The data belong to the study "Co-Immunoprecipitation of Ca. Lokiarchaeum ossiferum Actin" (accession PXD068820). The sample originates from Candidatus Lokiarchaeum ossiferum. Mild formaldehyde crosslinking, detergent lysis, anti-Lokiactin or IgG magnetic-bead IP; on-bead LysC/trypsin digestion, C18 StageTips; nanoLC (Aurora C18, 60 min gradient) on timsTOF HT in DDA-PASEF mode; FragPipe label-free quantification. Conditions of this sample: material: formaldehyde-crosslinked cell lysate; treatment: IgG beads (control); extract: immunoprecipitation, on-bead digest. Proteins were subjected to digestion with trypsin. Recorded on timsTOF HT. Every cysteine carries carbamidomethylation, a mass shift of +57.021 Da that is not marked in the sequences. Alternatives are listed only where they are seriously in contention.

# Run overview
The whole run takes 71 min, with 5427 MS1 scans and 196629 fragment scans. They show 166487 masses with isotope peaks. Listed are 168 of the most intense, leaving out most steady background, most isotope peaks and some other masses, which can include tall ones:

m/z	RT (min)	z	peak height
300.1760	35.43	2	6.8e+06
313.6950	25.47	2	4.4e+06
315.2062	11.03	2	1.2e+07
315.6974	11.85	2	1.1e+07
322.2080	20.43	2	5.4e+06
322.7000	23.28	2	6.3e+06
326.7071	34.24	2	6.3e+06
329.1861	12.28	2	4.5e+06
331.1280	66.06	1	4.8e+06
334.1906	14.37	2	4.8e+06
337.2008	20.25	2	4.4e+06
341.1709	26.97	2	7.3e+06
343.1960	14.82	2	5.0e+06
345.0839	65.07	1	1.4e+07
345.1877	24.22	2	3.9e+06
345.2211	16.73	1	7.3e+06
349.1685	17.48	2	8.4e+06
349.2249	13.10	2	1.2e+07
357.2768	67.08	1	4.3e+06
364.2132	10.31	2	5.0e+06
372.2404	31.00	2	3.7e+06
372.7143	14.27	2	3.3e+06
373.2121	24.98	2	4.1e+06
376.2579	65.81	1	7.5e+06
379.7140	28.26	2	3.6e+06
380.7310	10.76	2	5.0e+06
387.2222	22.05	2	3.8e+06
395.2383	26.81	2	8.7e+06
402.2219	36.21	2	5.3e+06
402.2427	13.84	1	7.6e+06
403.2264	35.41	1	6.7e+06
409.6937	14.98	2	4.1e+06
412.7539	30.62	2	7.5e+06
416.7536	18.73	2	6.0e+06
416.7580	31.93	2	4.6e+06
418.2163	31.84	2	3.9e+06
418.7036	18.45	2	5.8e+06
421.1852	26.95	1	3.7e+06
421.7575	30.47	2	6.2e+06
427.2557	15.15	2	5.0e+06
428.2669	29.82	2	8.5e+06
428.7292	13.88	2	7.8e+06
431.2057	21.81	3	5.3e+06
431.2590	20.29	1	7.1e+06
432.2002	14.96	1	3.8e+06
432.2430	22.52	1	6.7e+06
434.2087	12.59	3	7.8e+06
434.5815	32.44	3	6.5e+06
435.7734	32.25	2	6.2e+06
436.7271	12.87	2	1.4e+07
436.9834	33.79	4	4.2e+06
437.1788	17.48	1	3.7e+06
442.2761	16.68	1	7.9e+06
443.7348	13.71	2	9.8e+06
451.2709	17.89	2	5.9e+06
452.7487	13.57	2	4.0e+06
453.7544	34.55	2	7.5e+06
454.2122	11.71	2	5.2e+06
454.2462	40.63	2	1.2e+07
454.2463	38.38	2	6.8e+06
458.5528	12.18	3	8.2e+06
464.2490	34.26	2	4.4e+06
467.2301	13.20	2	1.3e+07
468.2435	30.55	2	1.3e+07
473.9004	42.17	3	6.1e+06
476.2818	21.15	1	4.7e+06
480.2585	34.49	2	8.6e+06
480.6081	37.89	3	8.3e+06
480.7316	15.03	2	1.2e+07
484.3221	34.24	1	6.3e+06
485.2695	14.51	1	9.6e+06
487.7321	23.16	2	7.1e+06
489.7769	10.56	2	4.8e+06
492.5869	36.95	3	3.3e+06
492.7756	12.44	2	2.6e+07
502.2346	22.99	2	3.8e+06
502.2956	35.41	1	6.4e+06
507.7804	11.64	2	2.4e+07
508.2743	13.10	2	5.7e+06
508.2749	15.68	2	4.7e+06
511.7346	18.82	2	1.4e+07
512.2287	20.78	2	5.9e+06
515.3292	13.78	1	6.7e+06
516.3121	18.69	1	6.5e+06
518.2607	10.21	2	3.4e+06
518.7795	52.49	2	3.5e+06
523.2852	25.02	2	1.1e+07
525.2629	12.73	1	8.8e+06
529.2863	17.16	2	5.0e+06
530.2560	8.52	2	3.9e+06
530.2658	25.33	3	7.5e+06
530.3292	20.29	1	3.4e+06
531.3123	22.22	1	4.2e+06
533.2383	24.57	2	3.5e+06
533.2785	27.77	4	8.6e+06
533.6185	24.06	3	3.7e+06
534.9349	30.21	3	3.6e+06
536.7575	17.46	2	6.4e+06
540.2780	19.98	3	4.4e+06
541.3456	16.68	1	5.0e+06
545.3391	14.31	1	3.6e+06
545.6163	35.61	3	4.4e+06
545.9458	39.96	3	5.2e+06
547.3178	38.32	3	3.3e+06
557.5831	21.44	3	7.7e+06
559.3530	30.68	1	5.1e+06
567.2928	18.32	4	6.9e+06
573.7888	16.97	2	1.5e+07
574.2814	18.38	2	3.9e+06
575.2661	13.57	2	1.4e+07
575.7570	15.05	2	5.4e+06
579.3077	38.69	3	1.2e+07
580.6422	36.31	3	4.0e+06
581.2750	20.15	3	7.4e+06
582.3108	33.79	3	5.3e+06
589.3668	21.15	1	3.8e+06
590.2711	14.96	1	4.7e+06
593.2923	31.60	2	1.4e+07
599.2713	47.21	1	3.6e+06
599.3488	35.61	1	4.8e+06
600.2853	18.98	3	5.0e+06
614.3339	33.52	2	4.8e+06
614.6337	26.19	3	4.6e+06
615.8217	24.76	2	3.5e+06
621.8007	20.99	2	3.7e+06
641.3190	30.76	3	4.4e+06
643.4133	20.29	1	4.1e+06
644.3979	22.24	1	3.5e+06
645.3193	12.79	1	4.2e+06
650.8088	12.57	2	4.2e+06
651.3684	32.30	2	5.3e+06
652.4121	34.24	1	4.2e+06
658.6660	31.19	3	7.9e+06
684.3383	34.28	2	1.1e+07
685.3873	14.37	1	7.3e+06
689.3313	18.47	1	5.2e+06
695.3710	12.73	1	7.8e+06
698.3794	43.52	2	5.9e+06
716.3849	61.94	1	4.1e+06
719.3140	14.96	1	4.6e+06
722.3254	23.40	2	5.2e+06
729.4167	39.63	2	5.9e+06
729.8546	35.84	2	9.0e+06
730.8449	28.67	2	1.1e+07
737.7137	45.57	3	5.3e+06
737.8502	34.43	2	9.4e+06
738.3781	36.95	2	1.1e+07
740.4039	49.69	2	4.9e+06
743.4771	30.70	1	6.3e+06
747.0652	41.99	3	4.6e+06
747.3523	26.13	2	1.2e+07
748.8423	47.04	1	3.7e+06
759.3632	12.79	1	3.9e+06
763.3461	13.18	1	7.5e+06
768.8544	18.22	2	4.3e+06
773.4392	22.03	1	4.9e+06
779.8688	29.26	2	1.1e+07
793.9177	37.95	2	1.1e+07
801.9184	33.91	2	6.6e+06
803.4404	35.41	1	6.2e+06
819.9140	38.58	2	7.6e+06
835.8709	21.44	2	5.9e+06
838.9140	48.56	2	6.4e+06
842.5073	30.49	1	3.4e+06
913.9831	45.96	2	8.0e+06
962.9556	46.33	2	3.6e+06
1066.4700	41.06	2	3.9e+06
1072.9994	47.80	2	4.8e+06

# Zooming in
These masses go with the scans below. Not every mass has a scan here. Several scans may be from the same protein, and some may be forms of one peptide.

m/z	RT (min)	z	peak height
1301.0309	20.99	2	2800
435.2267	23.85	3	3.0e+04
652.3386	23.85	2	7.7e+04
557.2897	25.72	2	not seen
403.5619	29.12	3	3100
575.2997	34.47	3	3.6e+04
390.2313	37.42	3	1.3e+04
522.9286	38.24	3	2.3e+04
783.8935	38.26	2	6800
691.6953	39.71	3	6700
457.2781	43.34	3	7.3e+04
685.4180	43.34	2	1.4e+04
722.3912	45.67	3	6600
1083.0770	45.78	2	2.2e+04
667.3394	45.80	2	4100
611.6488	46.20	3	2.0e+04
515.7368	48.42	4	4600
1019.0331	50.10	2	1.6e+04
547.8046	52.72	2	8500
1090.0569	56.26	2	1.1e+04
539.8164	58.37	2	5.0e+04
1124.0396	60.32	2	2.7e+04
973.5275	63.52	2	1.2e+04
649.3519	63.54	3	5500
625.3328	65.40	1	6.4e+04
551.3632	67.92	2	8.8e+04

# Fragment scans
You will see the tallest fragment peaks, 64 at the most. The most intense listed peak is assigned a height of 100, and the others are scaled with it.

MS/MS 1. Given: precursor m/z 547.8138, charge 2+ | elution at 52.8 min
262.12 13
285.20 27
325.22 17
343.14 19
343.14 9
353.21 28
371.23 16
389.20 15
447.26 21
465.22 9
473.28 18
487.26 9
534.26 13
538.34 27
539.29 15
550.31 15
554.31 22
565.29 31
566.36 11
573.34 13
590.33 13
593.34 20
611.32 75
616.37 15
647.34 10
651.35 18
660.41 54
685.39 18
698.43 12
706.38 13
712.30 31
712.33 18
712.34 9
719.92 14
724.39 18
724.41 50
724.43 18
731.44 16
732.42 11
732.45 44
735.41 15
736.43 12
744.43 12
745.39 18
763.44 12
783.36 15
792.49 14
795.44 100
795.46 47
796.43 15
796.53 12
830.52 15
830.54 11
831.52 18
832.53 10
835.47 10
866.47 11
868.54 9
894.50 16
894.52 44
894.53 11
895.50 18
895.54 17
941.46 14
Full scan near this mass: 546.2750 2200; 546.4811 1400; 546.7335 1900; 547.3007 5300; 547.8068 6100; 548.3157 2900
Assignments: {"b4": 371.23, "int. IGM[Oxidation]F": 465.22, "prec-NH3++": 539.29, "y4": 554.31, "y5": 611.32, "y6-CH4SO": 660.41, "y6": 724.41, "y7-CH4SO": 731.44, "y7": 795.44, "y8": 894.52}
First choice: SIVAIGM[Oxidation]FLK
Reliability: 99%

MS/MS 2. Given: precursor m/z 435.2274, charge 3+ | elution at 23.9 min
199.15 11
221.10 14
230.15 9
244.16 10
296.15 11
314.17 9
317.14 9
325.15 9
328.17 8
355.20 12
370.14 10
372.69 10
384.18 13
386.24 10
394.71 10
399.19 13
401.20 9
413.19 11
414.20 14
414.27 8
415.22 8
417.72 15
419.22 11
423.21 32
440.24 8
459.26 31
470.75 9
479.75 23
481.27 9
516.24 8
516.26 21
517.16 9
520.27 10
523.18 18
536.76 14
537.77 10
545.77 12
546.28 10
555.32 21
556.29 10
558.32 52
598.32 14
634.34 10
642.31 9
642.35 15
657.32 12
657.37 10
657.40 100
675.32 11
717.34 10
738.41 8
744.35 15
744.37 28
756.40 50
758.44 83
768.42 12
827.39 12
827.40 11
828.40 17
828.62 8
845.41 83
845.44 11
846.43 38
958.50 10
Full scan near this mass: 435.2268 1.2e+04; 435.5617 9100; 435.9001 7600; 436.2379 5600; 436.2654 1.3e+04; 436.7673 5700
Assignments: {"b3-H2O": 328.17, "y8++": 372.69, "y9-H2O++": 414.20, "y5": 419.22, "y9++": 423.21, "b4": 459.26, "y10-H2O++": 470.75, "y10++": 479.75, "y11-NH3++": 536.76, "y6": 556.29, "y7": 657.32, "y8": 744.37, "y9-H2O": 827.40, "y9": 845.41, "y10": 958.50}
First choice: TIMLTSTHSGAGK
Reliability: 99%

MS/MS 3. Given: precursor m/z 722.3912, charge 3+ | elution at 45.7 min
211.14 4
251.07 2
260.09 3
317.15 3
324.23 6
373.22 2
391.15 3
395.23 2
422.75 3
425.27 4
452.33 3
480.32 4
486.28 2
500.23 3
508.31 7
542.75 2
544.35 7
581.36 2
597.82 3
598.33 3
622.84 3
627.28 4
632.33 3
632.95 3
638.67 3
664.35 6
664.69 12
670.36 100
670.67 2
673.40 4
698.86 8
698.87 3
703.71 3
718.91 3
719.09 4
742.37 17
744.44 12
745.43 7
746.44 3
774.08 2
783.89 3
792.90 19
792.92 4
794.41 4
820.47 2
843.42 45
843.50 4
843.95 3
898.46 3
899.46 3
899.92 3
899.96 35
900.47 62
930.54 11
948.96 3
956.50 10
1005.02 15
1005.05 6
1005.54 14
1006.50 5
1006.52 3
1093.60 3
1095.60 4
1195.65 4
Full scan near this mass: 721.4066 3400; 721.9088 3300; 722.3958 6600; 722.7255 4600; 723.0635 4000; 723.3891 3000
Assignments: {"int. PLL": 324.23, "b5": 480.32, "y4": 544.35, "b6": 581.36, "y10++": 597.82, "y10++ iso1": 598.33, "y18+++": 670.36, "y5": 673.40, "y12++": 698.86, "y13++": 742.37, "y6": 744.44, "y14-H2O++": 783.89, "y14++": 792.90, "y15++": 843.42, "y7": 843.50, "y16++": 899.96, "y16++ iso1": 900.47, "y8": 930.54, "y17++": 956.50, "y18++": 1005.02, "y9": 1093.60}
First choice: GVPLLTTSSDTYSVAEQIRK
Reliability: 99%

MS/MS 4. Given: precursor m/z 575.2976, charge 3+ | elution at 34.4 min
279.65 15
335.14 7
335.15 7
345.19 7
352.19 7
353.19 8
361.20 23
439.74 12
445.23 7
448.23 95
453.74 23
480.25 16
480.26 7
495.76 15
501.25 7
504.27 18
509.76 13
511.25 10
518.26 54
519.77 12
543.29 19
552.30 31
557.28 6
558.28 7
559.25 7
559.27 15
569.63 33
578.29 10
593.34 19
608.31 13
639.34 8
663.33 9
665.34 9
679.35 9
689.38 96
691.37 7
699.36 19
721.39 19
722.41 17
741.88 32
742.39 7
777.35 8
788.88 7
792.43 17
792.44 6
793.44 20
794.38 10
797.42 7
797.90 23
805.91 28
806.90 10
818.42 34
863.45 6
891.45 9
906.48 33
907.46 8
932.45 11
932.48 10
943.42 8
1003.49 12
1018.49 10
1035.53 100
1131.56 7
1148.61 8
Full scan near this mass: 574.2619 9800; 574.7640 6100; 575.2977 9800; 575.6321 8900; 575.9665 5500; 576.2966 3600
Assignments: {"y2": 335.15, "y5++": 345.19, "b6-H2O++": 352.19, "b6++": 361.20, "b8-NH3++": 445.23, "y3": 448.23, "b8++": 453.74, "b4": 480.25, "b9-NH3++": 509.76, "b9++": 518.26, "y9-H2O++": 557.28, "y4-H2O": 558.28, "y4-NH3": 559.27, "prec-NH3+++": 569.63, "b5": 593.34, "y5": 689.38, "b6": 721.39, "y12++": 741.88, "b7": 792.43, "y13++": 805.91, "y6": 818.42, "b8": 906.48, "y7": 932.45, "y8": 1003.49, "b9-NH3": 1018.49, "b9": 1035.53, "y9": 1131.56, "b10": 1148.61}
First choice: IQTHIQANEIQICR
Reliability: 99%

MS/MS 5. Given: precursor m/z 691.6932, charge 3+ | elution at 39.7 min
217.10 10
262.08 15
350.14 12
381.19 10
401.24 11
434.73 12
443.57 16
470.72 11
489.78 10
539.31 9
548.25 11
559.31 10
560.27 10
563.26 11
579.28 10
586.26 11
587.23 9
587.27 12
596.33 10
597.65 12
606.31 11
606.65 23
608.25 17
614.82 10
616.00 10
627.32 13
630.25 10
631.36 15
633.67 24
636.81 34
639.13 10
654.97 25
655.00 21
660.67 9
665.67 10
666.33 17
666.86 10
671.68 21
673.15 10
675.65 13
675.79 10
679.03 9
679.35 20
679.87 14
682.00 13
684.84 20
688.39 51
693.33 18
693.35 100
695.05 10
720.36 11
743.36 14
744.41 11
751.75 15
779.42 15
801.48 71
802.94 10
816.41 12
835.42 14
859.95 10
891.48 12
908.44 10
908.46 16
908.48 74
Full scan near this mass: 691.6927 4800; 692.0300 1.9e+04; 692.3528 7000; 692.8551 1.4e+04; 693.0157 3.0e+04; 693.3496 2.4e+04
Assignments: no ion series assigned
First choice: unassigned

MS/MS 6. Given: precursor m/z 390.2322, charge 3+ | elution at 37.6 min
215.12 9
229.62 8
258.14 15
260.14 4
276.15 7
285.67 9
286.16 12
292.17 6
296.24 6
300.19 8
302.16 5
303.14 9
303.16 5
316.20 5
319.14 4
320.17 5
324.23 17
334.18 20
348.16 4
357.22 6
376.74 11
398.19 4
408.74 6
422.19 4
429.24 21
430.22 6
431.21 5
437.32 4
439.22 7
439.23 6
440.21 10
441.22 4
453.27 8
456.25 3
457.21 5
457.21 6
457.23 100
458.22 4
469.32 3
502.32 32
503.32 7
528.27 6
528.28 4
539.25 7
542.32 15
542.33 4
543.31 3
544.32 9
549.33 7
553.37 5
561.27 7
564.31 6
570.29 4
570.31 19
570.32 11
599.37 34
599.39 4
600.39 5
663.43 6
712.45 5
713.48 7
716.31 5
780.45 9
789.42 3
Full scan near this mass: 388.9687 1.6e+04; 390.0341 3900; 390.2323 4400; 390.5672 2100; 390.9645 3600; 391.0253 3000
Assignments: {"y2-H2O": 258.14, "b4++": 285.67, "a2": 292.17, "y5++": 300.19, "b2-H2O": 302.16, "b2-NH3": 303.14, "b2": 320.17, "int. IPL": 324.23, "b5++": 334.18, "a3": 429.24, "b3-H2O": 439.22, "b3-NH3": 440.21, "int. PLLE": 453.27, "b3": 457.23, "y4": 502.32, "a4": 542.32, "b4": 570.31, "y5": 599.37, "y6": 712.45, "b6": 780.45}
First choice: RYHIPLLEK
Reliability: 99%

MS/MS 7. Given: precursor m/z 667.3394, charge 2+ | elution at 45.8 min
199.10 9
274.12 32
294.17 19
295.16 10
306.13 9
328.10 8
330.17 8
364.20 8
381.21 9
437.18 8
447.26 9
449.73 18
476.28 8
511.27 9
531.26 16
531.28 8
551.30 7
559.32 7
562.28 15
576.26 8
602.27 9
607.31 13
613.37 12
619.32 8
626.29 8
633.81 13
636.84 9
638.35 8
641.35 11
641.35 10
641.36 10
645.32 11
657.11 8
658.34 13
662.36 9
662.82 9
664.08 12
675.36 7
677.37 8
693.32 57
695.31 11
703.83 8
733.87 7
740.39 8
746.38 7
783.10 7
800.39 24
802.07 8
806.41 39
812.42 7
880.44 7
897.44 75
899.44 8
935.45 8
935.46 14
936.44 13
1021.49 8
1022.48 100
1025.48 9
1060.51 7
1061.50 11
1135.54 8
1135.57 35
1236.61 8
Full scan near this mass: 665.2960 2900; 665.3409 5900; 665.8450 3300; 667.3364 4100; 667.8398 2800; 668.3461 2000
Assignments: {"int. ISE": 330.17, "y5": 447.26, "y6": 562.28, "b6": 641.35, "prec-H2O++": 658.34, "y7": 693.32, "y8": 806.41, "y9": 935.45, "y10": 1022.48, "y11": 1135.57, "y12": 1236.61}
First choice: PTISEIMDATGAK
Reliability: 99%

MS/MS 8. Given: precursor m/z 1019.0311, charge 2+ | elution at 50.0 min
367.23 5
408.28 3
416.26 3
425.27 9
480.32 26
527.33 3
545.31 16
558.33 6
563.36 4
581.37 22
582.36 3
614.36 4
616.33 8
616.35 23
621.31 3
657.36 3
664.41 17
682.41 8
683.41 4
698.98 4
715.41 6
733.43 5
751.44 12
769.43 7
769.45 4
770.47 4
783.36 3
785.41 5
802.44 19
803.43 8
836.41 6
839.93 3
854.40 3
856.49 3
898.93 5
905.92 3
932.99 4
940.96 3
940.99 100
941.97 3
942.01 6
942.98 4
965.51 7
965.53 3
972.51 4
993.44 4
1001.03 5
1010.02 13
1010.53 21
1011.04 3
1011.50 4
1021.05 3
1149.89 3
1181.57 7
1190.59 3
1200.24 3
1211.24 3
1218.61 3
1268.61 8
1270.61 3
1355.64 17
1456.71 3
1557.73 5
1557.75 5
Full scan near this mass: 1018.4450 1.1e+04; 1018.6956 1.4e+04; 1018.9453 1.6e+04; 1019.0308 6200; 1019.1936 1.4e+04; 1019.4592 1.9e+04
Relative to scan 3, this peptide measures about 128.10 Da lighter. The peaks in common include scan 3's b5 and b6. Moved by the same mass: that scan's y5 to 545.31 (y4 here), y6 to 616.35 (y5 here), y7 to 715.41 (y6 here), y8 to 802.44 (y7 here), y9 to 965.51 (y8 here).
Assignments: {"b4": 367.23, "y3": 416.26, "int. PLLT": 425.27, "b5": 480.32, "y4": 545.31, "b6-H2O": 563.36, "b6": 581.37, "y5": 616.35, "b7-H2O": 664.41, "b7": 682.41, "y6": 715.41, "b8-H2O": 751.44, "b8": 769.45, "y7-NH3": 785.41, "y7": 802.44, "b9": 856.49, "y17++": 940.99, "y8": 965.51, "prec-H2O++": 1010.02, "prec-NH3++": 1010.53, "y10": 1181.57, "y11": 1268.61, "y12": 1355.64, "y13": 1456.71, "y14": 1557.73}
First choice: GVPLLTTSSDTYSVAEQIR
Reliability: 99%

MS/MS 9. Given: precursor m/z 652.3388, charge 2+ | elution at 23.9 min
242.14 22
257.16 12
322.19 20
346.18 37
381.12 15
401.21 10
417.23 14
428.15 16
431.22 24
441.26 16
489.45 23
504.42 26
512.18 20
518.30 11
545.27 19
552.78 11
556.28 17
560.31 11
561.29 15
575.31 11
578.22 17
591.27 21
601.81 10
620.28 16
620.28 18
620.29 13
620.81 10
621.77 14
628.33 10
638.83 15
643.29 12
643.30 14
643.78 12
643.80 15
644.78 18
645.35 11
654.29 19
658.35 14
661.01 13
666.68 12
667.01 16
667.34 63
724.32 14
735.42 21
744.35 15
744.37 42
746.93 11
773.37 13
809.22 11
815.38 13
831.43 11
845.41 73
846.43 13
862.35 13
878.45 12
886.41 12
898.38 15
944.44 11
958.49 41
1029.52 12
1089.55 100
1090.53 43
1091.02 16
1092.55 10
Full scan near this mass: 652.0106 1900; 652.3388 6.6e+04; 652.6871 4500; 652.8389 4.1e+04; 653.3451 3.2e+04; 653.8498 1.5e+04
Same neutral mass as scan 2, in a different charge state and at about the same time. The peaks in common include scan 2's y6, y8, y9 and y10.
Assignments: {"y3-H2O": 257.16, "b3": 346.18, "y5-H2O": 401.21, "y11++": 545.27, "y6": 556.28, "b5": 560.31, "y12++": 601.81, "y8": 744.37, "y9": 845.41, "y10": 958.49, "b10": 1029.52, "y11": 1089.55}
First choice: TIMLTSTHSGAGK
Reliability: 99%

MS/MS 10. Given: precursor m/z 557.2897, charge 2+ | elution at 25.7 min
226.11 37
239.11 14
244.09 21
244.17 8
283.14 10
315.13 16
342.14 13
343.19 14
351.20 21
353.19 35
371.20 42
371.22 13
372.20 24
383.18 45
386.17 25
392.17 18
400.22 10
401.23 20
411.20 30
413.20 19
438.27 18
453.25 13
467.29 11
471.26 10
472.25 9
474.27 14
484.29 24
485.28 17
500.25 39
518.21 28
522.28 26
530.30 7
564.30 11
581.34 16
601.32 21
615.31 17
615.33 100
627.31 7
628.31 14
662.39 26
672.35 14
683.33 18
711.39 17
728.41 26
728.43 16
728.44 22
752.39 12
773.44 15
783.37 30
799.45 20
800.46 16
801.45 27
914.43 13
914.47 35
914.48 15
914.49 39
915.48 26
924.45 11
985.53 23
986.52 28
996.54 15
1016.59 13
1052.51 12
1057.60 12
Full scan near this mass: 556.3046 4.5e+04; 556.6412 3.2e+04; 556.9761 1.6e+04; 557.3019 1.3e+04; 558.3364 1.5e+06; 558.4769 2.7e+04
Assignments: {"int. GAD": 244.09, "b4": 315.13, "y3-H2O": 353.19, "y3": 371.20, "b5": 386.17, "y7++": 400.22, "y4": 484.29, "y5": 615.33, "y6-NH3": 711.39, "y6": 728.41, "y7": 799.45, "y8": 914.48, "y9": 985.53, "y9 iso1": 986.52}
First choice: AGADAIMIHSK
Reliability: 99%

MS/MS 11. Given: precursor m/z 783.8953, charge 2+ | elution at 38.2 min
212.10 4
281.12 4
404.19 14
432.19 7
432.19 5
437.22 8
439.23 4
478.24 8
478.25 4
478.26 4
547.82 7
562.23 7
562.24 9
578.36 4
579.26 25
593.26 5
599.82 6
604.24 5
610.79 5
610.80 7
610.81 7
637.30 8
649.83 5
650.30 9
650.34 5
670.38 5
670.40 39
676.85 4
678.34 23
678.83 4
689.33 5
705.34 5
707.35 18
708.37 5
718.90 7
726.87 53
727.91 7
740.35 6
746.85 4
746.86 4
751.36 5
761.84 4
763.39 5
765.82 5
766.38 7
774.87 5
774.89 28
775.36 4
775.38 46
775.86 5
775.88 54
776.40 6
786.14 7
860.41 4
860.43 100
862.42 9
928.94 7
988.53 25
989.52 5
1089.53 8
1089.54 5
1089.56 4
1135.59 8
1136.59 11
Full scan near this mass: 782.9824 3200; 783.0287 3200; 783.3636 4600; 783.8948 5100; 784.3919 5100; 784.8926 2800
Assignments: {"b2": 212.10, "a4": 404.19, "b4": 432.19, "int. YFK": 439.23, "y4": 478.25, "b5-NH3": 562.23, "b5": 579.26, "y5": 593.26, "b12-H2O++": 637.30, "y11++": 649.83, "y6": 650.30, "y11++ iso1": 650.34, "y12++": 678.34, "b6-H2O": 689.33, "b6": 707.35, "y13++": 726.87, "y7": 763.39, "prec-H2O++": 774.89, "prec-NH3++": 775.38, "prec-NH3++ iso1": 775.88, "y8": 860.43, "y9": 988.53, "b10": 1089.54, "y10": 1135.59, "y10 iso1": 1136.59}
First choice: NPGYFKPIGDAMTR
Reliability: 99%

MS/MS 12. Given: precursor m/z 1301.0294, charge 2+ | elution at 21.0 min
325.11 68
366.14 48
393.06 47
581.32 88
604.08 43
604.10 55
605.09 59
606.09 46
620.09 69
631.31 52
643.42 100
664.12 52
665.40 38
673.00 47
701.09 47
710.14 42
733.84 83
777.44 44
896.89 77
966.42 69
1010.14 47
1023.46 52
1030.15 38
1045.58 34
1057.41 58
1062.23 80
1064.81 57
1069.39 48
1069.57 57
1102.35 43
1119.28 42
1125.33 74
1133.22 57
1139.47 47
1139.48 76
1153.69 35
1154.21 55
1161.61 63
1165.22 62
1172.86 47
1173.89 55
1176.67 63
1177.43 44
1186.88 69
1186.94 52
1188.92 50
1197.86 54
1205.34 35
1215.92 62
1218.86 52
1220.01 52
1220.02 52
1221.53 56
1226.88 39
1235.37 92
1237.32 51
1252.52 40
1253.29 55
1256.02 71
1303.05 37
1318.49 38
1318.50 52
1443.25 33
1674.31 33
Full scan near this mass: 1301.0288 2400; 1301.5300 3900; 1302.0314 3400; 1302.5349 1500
Assignments: no ion series assigned
First choice: no peptide assigned

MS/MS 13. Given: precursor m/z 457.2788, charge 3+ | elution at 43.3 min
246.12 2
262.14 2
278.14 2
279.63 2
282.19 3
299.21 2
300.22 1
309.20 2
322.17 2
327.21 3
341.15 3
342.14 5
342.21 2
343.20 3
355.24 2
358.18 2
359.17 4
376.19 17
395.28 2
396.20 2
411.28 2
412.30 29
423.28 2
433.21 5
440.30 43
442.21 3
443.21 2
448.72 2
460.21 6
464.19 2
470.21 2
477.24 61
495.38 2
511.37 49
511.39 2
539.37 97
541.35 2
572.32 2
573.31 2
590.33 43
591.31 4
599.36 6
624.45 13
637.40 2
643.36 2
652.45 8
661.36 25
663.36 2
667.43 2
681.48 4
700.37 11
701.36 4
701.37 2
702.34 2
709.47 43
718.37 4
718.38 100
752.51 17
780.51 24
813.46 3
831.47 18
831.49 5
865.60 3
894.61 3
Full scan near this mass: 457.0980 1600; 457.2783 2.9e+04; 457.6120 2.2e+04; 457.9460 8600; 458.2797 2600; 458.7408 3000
Assignments: {"b3-H2O": 309.20, "b3": 327.21, "int. GALT": 343.20, "b7++": 355.24, "y3-H2O": 358.18, "y3-NH3": 359.17, "y3": 376.19, "a4": 412.30, "b4-NH3": 423.28, "b4": 440.30, "y4-NH3": 460.21, "y4": 477.24, "a5": 511.37, "b5": 539.37, "y5-H2O": 572.32, "y5": 590.33, "a6": 624.45, "y6-H2O": 643.36, "b6": 652.45, "y6": 661.36, "a7": 681.48, "y7-H2O": 700.37, "y7-NH3": 701.36, "b7": 709.47, "y7": 718.38, "a8": 752.51, "b8": 780.51, "y8-H2O": 813.46, "y8": 831.47}
First choice: RGIIVIGALTNSR
Reliability: 99%

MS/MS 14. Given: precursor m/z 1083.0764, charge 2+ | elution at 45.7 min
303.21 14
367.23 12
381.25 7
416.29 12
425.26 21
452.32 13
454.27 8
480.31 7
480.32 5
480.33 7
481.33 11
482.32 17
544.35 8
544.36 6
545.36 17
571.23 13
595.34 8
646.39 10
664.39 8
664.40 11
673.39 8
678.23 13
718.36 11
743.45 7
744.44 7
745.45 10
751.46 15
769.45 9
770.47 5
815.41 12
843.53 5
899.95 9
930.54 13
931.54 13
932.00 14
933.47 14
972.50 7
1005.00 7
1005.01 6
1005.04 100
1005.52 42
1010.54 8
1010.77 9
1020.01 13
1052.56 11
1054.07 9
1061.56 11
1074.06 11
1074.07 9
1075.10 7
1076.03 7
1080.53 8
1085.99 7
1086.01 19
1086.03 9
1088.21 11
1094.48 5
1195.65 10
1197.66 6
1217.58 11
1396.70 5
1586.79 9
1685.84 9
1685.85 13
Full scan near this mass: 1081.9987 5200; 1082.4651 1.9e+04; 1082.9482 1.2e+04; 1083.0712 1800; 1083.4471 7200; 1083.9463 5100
The same neutral mass as scan 3, at another charge and at about the same time. Shared peaks include that scan's b5, y4, y5, y6, y8, y16++ and y18++.
Assignments: {"y2": 303.21, "b4": 367.23, "y3": 416.29, "a5": 452.32, "b5": 480.32, "y4": 544.36, "b7-H2O": 664.40, "y5": 673.39, "y6": 744.44, "b8": 769.45, "y16++": 899.95, "y8": 930.54, "y18++": 1005.04, "prec-H2O++": 1074.07, "y12": 1396.70, "y15": 1685.84}
First choice: GVPLLTTSSDTYSVAEQIRK
Reliability: 99%

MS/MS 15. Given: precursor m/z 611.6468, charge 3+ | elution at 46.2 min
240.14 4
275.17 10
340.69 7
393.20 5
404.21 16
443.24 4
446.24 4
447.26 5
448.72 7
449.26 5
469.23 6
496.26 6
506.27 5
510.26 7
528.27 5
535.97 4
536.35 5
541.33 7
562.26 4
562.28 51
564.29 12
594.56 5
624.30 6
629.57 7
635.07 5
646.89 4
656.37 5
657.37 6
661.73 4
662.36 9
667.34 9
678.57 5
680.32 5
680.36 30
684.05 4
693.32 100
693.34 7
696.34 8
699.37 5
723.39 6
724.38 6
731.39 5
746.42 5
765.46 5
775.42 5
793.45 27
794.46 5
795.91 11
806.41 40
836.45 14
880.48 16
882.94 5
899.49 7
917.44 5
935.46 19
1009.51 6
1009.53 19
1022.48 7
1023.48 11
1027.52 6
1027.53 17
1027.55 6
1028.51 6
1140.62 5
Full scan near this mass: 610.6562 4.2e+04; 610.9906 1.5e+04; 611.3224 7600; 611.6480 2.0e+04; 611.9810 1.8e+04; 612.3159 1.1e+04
Against scan 7, this peptide measures about 499.25 Da heavier. The peaks in common include that scan's y5, y6, y7, y8, y9 and y10. Shifted by that mass: scan 7's b6 to 1140.62 (b10 here).
Assignments: {"y5": 447.26, "int. PTISE": 528.27, "y6": 562.28, "y13++": 667.34, "b6-H2O": 680.36, "y7": 693.32, "y14++": 731.39, "b7-H2O": 793.45, "y15++": 795.91, "y8": 806.41, "b8-H2O": 880.48, "y9-H2O": 917.44, "y9": 935.46, "b9-H2O": 1009.51, "y10": 1022.48, "b9": 1027.53, "b10": 1140.62}
First choice: ELEKPTISEIMDATGAK
Reliability: 99%

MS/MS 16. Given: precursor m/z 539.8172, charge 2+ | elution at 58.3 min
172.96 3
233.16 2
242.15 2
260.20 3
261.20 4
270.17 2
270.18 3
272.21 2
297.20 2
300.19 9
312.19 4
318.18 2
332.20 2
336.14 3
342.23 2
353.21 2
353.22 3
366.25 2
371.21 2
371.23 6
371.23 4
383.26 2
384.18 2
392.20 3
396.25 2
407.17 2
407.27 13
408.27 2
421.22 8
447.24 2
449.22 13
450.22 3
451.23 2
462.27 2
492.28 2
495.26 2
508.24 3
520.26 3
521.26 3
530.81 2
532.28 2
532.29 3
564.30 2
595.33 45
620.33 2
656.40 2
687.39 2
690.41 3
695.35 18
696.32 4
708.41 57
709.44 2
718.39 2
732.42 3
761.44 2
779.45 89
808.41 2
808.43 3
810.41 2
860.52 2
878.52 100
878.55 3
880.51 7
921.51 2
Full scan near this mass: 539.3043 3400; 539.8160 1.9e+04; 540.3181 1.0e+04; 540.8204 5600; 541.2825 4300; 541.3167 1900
Compared with scan 1, the neutral mass is about 15.99 Da lighter. Shared peaks include scan 1's b4. Moved by the same mass: scan 1's y5 to 595.33, y6 to 708.41, y7 to 779.45, y8 to 878.52.
Assignments: {"int. AIG": 242.15, "y2": 260.20, "int. GMF": 336.14, "b4-H2O": 353.22, "b4": 371.23, "int. MFL": 392.20, "y3": 407.27, "int. IGMF": 449.22, "prec-H2O++": 530.81, "y5": 595.33, "y6": 708.41, "y7": 779.45, "y8": 878.52}
First choice: SIVAIGMFLK
Reliability: 99%

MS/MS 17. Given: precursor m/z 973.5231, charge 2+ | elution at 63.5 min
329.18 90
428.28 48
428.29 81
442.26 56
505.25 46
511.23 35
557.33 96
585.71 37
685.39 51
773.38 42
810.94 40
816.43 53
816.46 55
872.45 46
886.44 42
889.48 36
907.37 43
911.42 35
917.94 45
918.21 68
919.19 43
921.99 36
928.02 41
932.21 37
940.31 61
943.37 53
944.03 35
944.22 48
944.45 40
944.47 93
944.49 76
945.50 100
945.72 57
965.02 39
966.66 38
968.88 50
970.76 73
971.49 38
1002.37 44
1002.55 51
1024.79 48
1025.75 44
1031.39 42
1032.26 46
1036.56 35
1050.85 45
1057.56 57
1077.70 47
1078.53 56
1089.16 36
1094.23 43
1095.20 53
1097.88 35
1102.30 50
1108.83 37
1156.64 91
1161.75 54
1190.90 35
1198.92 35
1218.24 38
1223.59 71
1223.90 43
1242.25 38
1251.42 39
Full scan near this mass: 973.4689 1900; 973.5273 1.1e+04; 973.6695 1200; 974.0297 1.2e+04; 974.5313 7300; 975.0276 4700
Assignments: {"b3": 329.18, "y4": 428.29, "b4": 442.26, "y5": 557.33, "y7": 685.39, "b7-NH3": 773.38, "y8": 816.43, "b8-NH3": 872.45, "b8": 889.48, "y10": 944.49, "prec-NH3++": 965.02, "b9": 1002.55, "y11": 1057.56, "y12": 1156.64}
First choice: NTLINSFVIGAMGAEPALK
Reliability: 99%

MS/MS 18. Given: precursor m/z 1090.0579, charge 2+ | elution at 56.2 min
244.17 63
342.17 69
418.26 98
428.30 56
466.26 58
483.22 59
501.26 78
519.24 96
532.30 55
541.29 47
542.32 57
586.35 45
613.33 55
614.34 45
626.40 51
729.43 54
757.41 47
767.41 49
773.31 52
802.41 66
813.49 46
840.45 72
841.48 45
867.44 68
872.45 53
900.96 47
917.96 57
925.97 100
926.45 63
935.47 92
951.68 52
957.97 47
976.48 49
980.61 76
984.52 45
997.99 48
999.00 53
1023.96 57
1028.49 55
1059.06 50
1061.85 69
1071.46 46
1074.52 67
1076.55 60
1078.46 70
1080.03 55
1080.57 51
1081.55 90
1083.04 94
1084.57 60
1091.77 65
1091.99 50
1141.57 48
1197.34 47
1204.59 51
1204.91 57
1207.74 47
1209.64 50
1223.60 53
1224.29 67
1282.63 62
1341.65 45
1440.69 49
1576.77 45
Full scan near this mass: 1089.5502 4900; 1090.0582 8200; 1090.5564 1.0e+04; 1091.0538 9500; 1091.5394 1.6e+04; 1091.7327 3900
Assignments: no ion series assigned
First choice: no confident match

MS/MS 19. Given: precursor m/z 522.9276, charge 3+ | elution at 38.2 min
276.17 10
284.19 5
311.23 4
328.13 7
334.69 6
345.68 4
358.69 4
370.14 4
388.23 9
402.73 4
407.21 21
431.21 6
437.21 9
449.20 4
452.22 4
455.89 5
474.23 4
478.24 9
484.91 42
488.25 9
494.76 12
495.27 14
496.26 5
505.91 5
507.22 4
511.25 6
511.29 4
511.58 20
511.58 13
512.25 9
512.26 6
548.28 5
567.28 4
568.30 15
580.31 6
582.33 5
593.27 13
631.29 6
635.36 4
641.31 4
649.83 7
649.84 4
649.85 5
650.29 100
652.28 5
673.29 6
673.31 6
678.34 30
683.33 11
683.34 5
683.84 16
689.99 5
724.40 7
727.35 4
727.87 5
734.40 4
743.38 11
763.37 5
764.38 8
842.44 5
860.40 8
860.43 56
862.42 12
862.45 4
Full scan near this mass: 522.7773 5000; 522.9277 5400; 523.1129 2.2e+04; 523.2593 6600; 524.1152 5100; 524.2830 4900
The same neutral mass as scan 11, at another charge and at about the same time. Shared peaks include that scan's y4, y5, y6, y7, y8, y11++ and y12++.
Assignments: {"y2": 276.17, "y3": 407.21, "y4": 478.24, "y13+++": 484.91, "y9++": 494.76, "y10++": 568.30, "y5": 593.27, "y11-NH3++": 641.31, "y11++": 649.83, "y6": 650.29, "y12++": 678.34, "y7": 763.37, "y8": 860.43}
First choice: NPGYFKPIGDAMTR
Reliability: 99%

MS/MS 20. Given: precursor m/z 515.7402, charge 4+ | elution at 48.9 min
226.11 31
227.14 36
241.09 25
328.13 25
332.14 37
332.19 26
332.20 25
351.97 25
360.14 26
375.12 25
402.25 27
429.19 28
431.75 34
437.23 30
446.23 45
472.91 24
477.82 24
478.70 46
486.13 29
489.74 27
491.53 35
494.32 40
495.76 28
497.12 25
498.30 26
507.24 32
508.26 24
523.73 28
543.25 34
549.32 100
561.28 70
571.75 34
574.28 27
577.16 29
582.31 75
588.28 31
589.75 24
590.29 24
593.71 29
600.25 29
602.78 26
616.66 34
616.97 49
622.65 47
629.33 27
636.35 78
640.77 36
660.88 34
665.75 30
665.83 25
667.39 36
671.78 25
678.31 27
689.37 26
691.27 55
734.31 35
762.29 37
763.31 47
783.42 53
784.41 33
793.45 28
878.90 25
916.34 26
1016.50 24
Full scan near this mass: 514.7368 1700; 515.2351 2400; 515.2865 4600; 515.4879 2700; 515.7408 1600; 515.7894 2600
Assignments: no ion series assigned
First choice: unidentified

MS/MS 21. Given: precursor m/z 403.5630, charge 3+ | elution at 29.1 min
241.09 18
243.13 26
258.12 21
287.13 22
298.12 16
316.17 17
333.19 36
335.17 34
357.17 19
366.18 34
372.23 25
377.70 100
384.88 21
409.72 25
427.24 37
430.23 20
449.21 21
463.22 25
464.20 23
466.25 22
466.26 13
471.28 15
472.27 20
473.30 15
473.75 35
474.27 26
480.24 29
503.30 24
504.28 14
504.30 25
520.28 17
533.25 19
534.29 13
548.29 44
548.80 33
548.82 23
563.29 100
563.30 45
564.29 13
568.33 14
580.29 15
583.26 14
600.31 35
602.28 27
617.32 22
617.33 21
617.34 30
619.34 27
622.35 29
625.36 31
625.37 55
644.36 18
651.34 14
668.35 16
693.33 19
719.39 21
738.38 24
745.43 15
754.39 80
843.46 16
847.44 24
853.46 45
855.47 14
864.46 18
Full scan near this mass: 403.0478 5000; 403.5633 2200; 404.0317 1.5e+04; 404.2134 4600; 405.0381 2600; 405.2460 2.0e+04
Assignments: {"y3-NH3": 316.17, "y3": 333.19, "int. EVH": 366.18, "y7++": 377.70, "y8++": 427.24, "y5": 503.30, "y10++": 548.29, "y6-NH3": 600.31, "y6": 617.34, "y7": 754.39, "y8": 853.46}
First choice: ILEVHNGLTGR
Reliability: 99%

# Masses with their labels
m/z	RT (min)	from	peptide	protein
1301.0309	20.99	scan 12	unknown	-
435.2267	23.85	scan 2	TIMLTSTHSGAGK	DRTGG domain-containing protein (A0ABY6HSH7)
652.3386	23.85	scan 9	TIMLTSTHSGAGK	DRTGG domain-containing protein (A0ABY6HSH7)
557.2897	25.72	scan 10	AGADAIMIHSK	phosphoenolpyruvate mutase (A0ABY6HWM8)
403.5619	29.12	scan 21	ILEVHNGLTGR	phosphoenolpyruvate mutase (A0ABY6HWM8)
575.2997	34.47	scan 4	IQTHIQANEIQICR	DRTGG domain-containing protein (A0ABY6HSH7)
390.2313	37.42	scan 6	RYHIPLLEK	DRTGG domain-containing protein (A0ABY6HSH7)
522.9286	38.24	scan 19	NPGYFKPIGDAMTR	DRTGG domain-containing protein (A0ABY6HSH7)
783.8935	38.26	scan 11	NPGYFKPIGDAMTR	DRTGG domain-containing protein (A0ABY6HSH7)
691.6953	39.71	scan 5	unknown	-
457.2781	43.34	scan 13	RGIIVIGALTNSR	DRTGG domain-containing protein (A0ABY6HSH7)
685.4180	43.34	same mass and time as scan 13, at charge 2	RGIIVIGALTNSR	DRTGG domain-containing protein (A0ABY6HSH7)
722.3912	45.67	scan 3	GVPLLTTSSDTYSVAEQIRK	DRTGG domain-containing protein (A0ABY6HSH7)
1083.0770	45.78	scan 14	GVPLLTTSSDTYSVAEQIRK	DRTGG domain-containing protein (A0ABY6HSH7)
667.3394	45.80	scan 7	PTISEIMDATGAK	DRTGG domain-containing protein (A0ABY6HSH7)
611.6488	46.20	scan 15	ELEKPTISEIMDATGAK	DRTGG domain-containing protein (A0ABY6HSH7)
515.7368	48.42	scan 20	unknown	-
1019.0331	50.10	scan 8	GVPLLTTSSDTYSVAEQIR	DRTGG domain-containing protein (A0ABY6HSH7)
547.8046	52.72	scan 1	SIVAIGM[Oxidation]FLK	DRTGG domain-containing protein (A0ABY6HSH7)
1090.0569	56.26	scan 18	unknown	-
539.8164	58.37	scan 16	SIVAIGMFLK	DRTGG domain-containing protein (A0ABY6HSH7)
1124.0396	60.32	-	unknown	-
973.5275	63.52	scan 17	NTLINSFVIGAMGAEPALK	DRTGG domain-containing protein (A0ABY6HSH7)
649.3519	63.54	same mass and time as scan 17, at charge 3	NTLINSFVIGAMGAEPALK	DRTGG domain-containing protein (A0ABY6HSH7)
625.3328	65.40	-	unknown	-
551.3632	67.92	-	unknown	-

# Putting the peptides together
- Scans 1, 2, 3, 4, 6, 7, 8, 9, 11, 13, 14, 15, 16, 17 and 19: 11 peptides of DRTGG domain-containing protein (NEF87_001704, A0ABY6HSH7). These scans cover residues 4-26, 33-46, 188-226, 237-255 and 306-339 of its 352 residues.
- Scans 10 and 21: 2 peptides of phosphoenolpyruvate mutase (NEF87_004219, A0ABY6HWM8). These scans cover residues 160-170 and 328-338 of its 433 residues.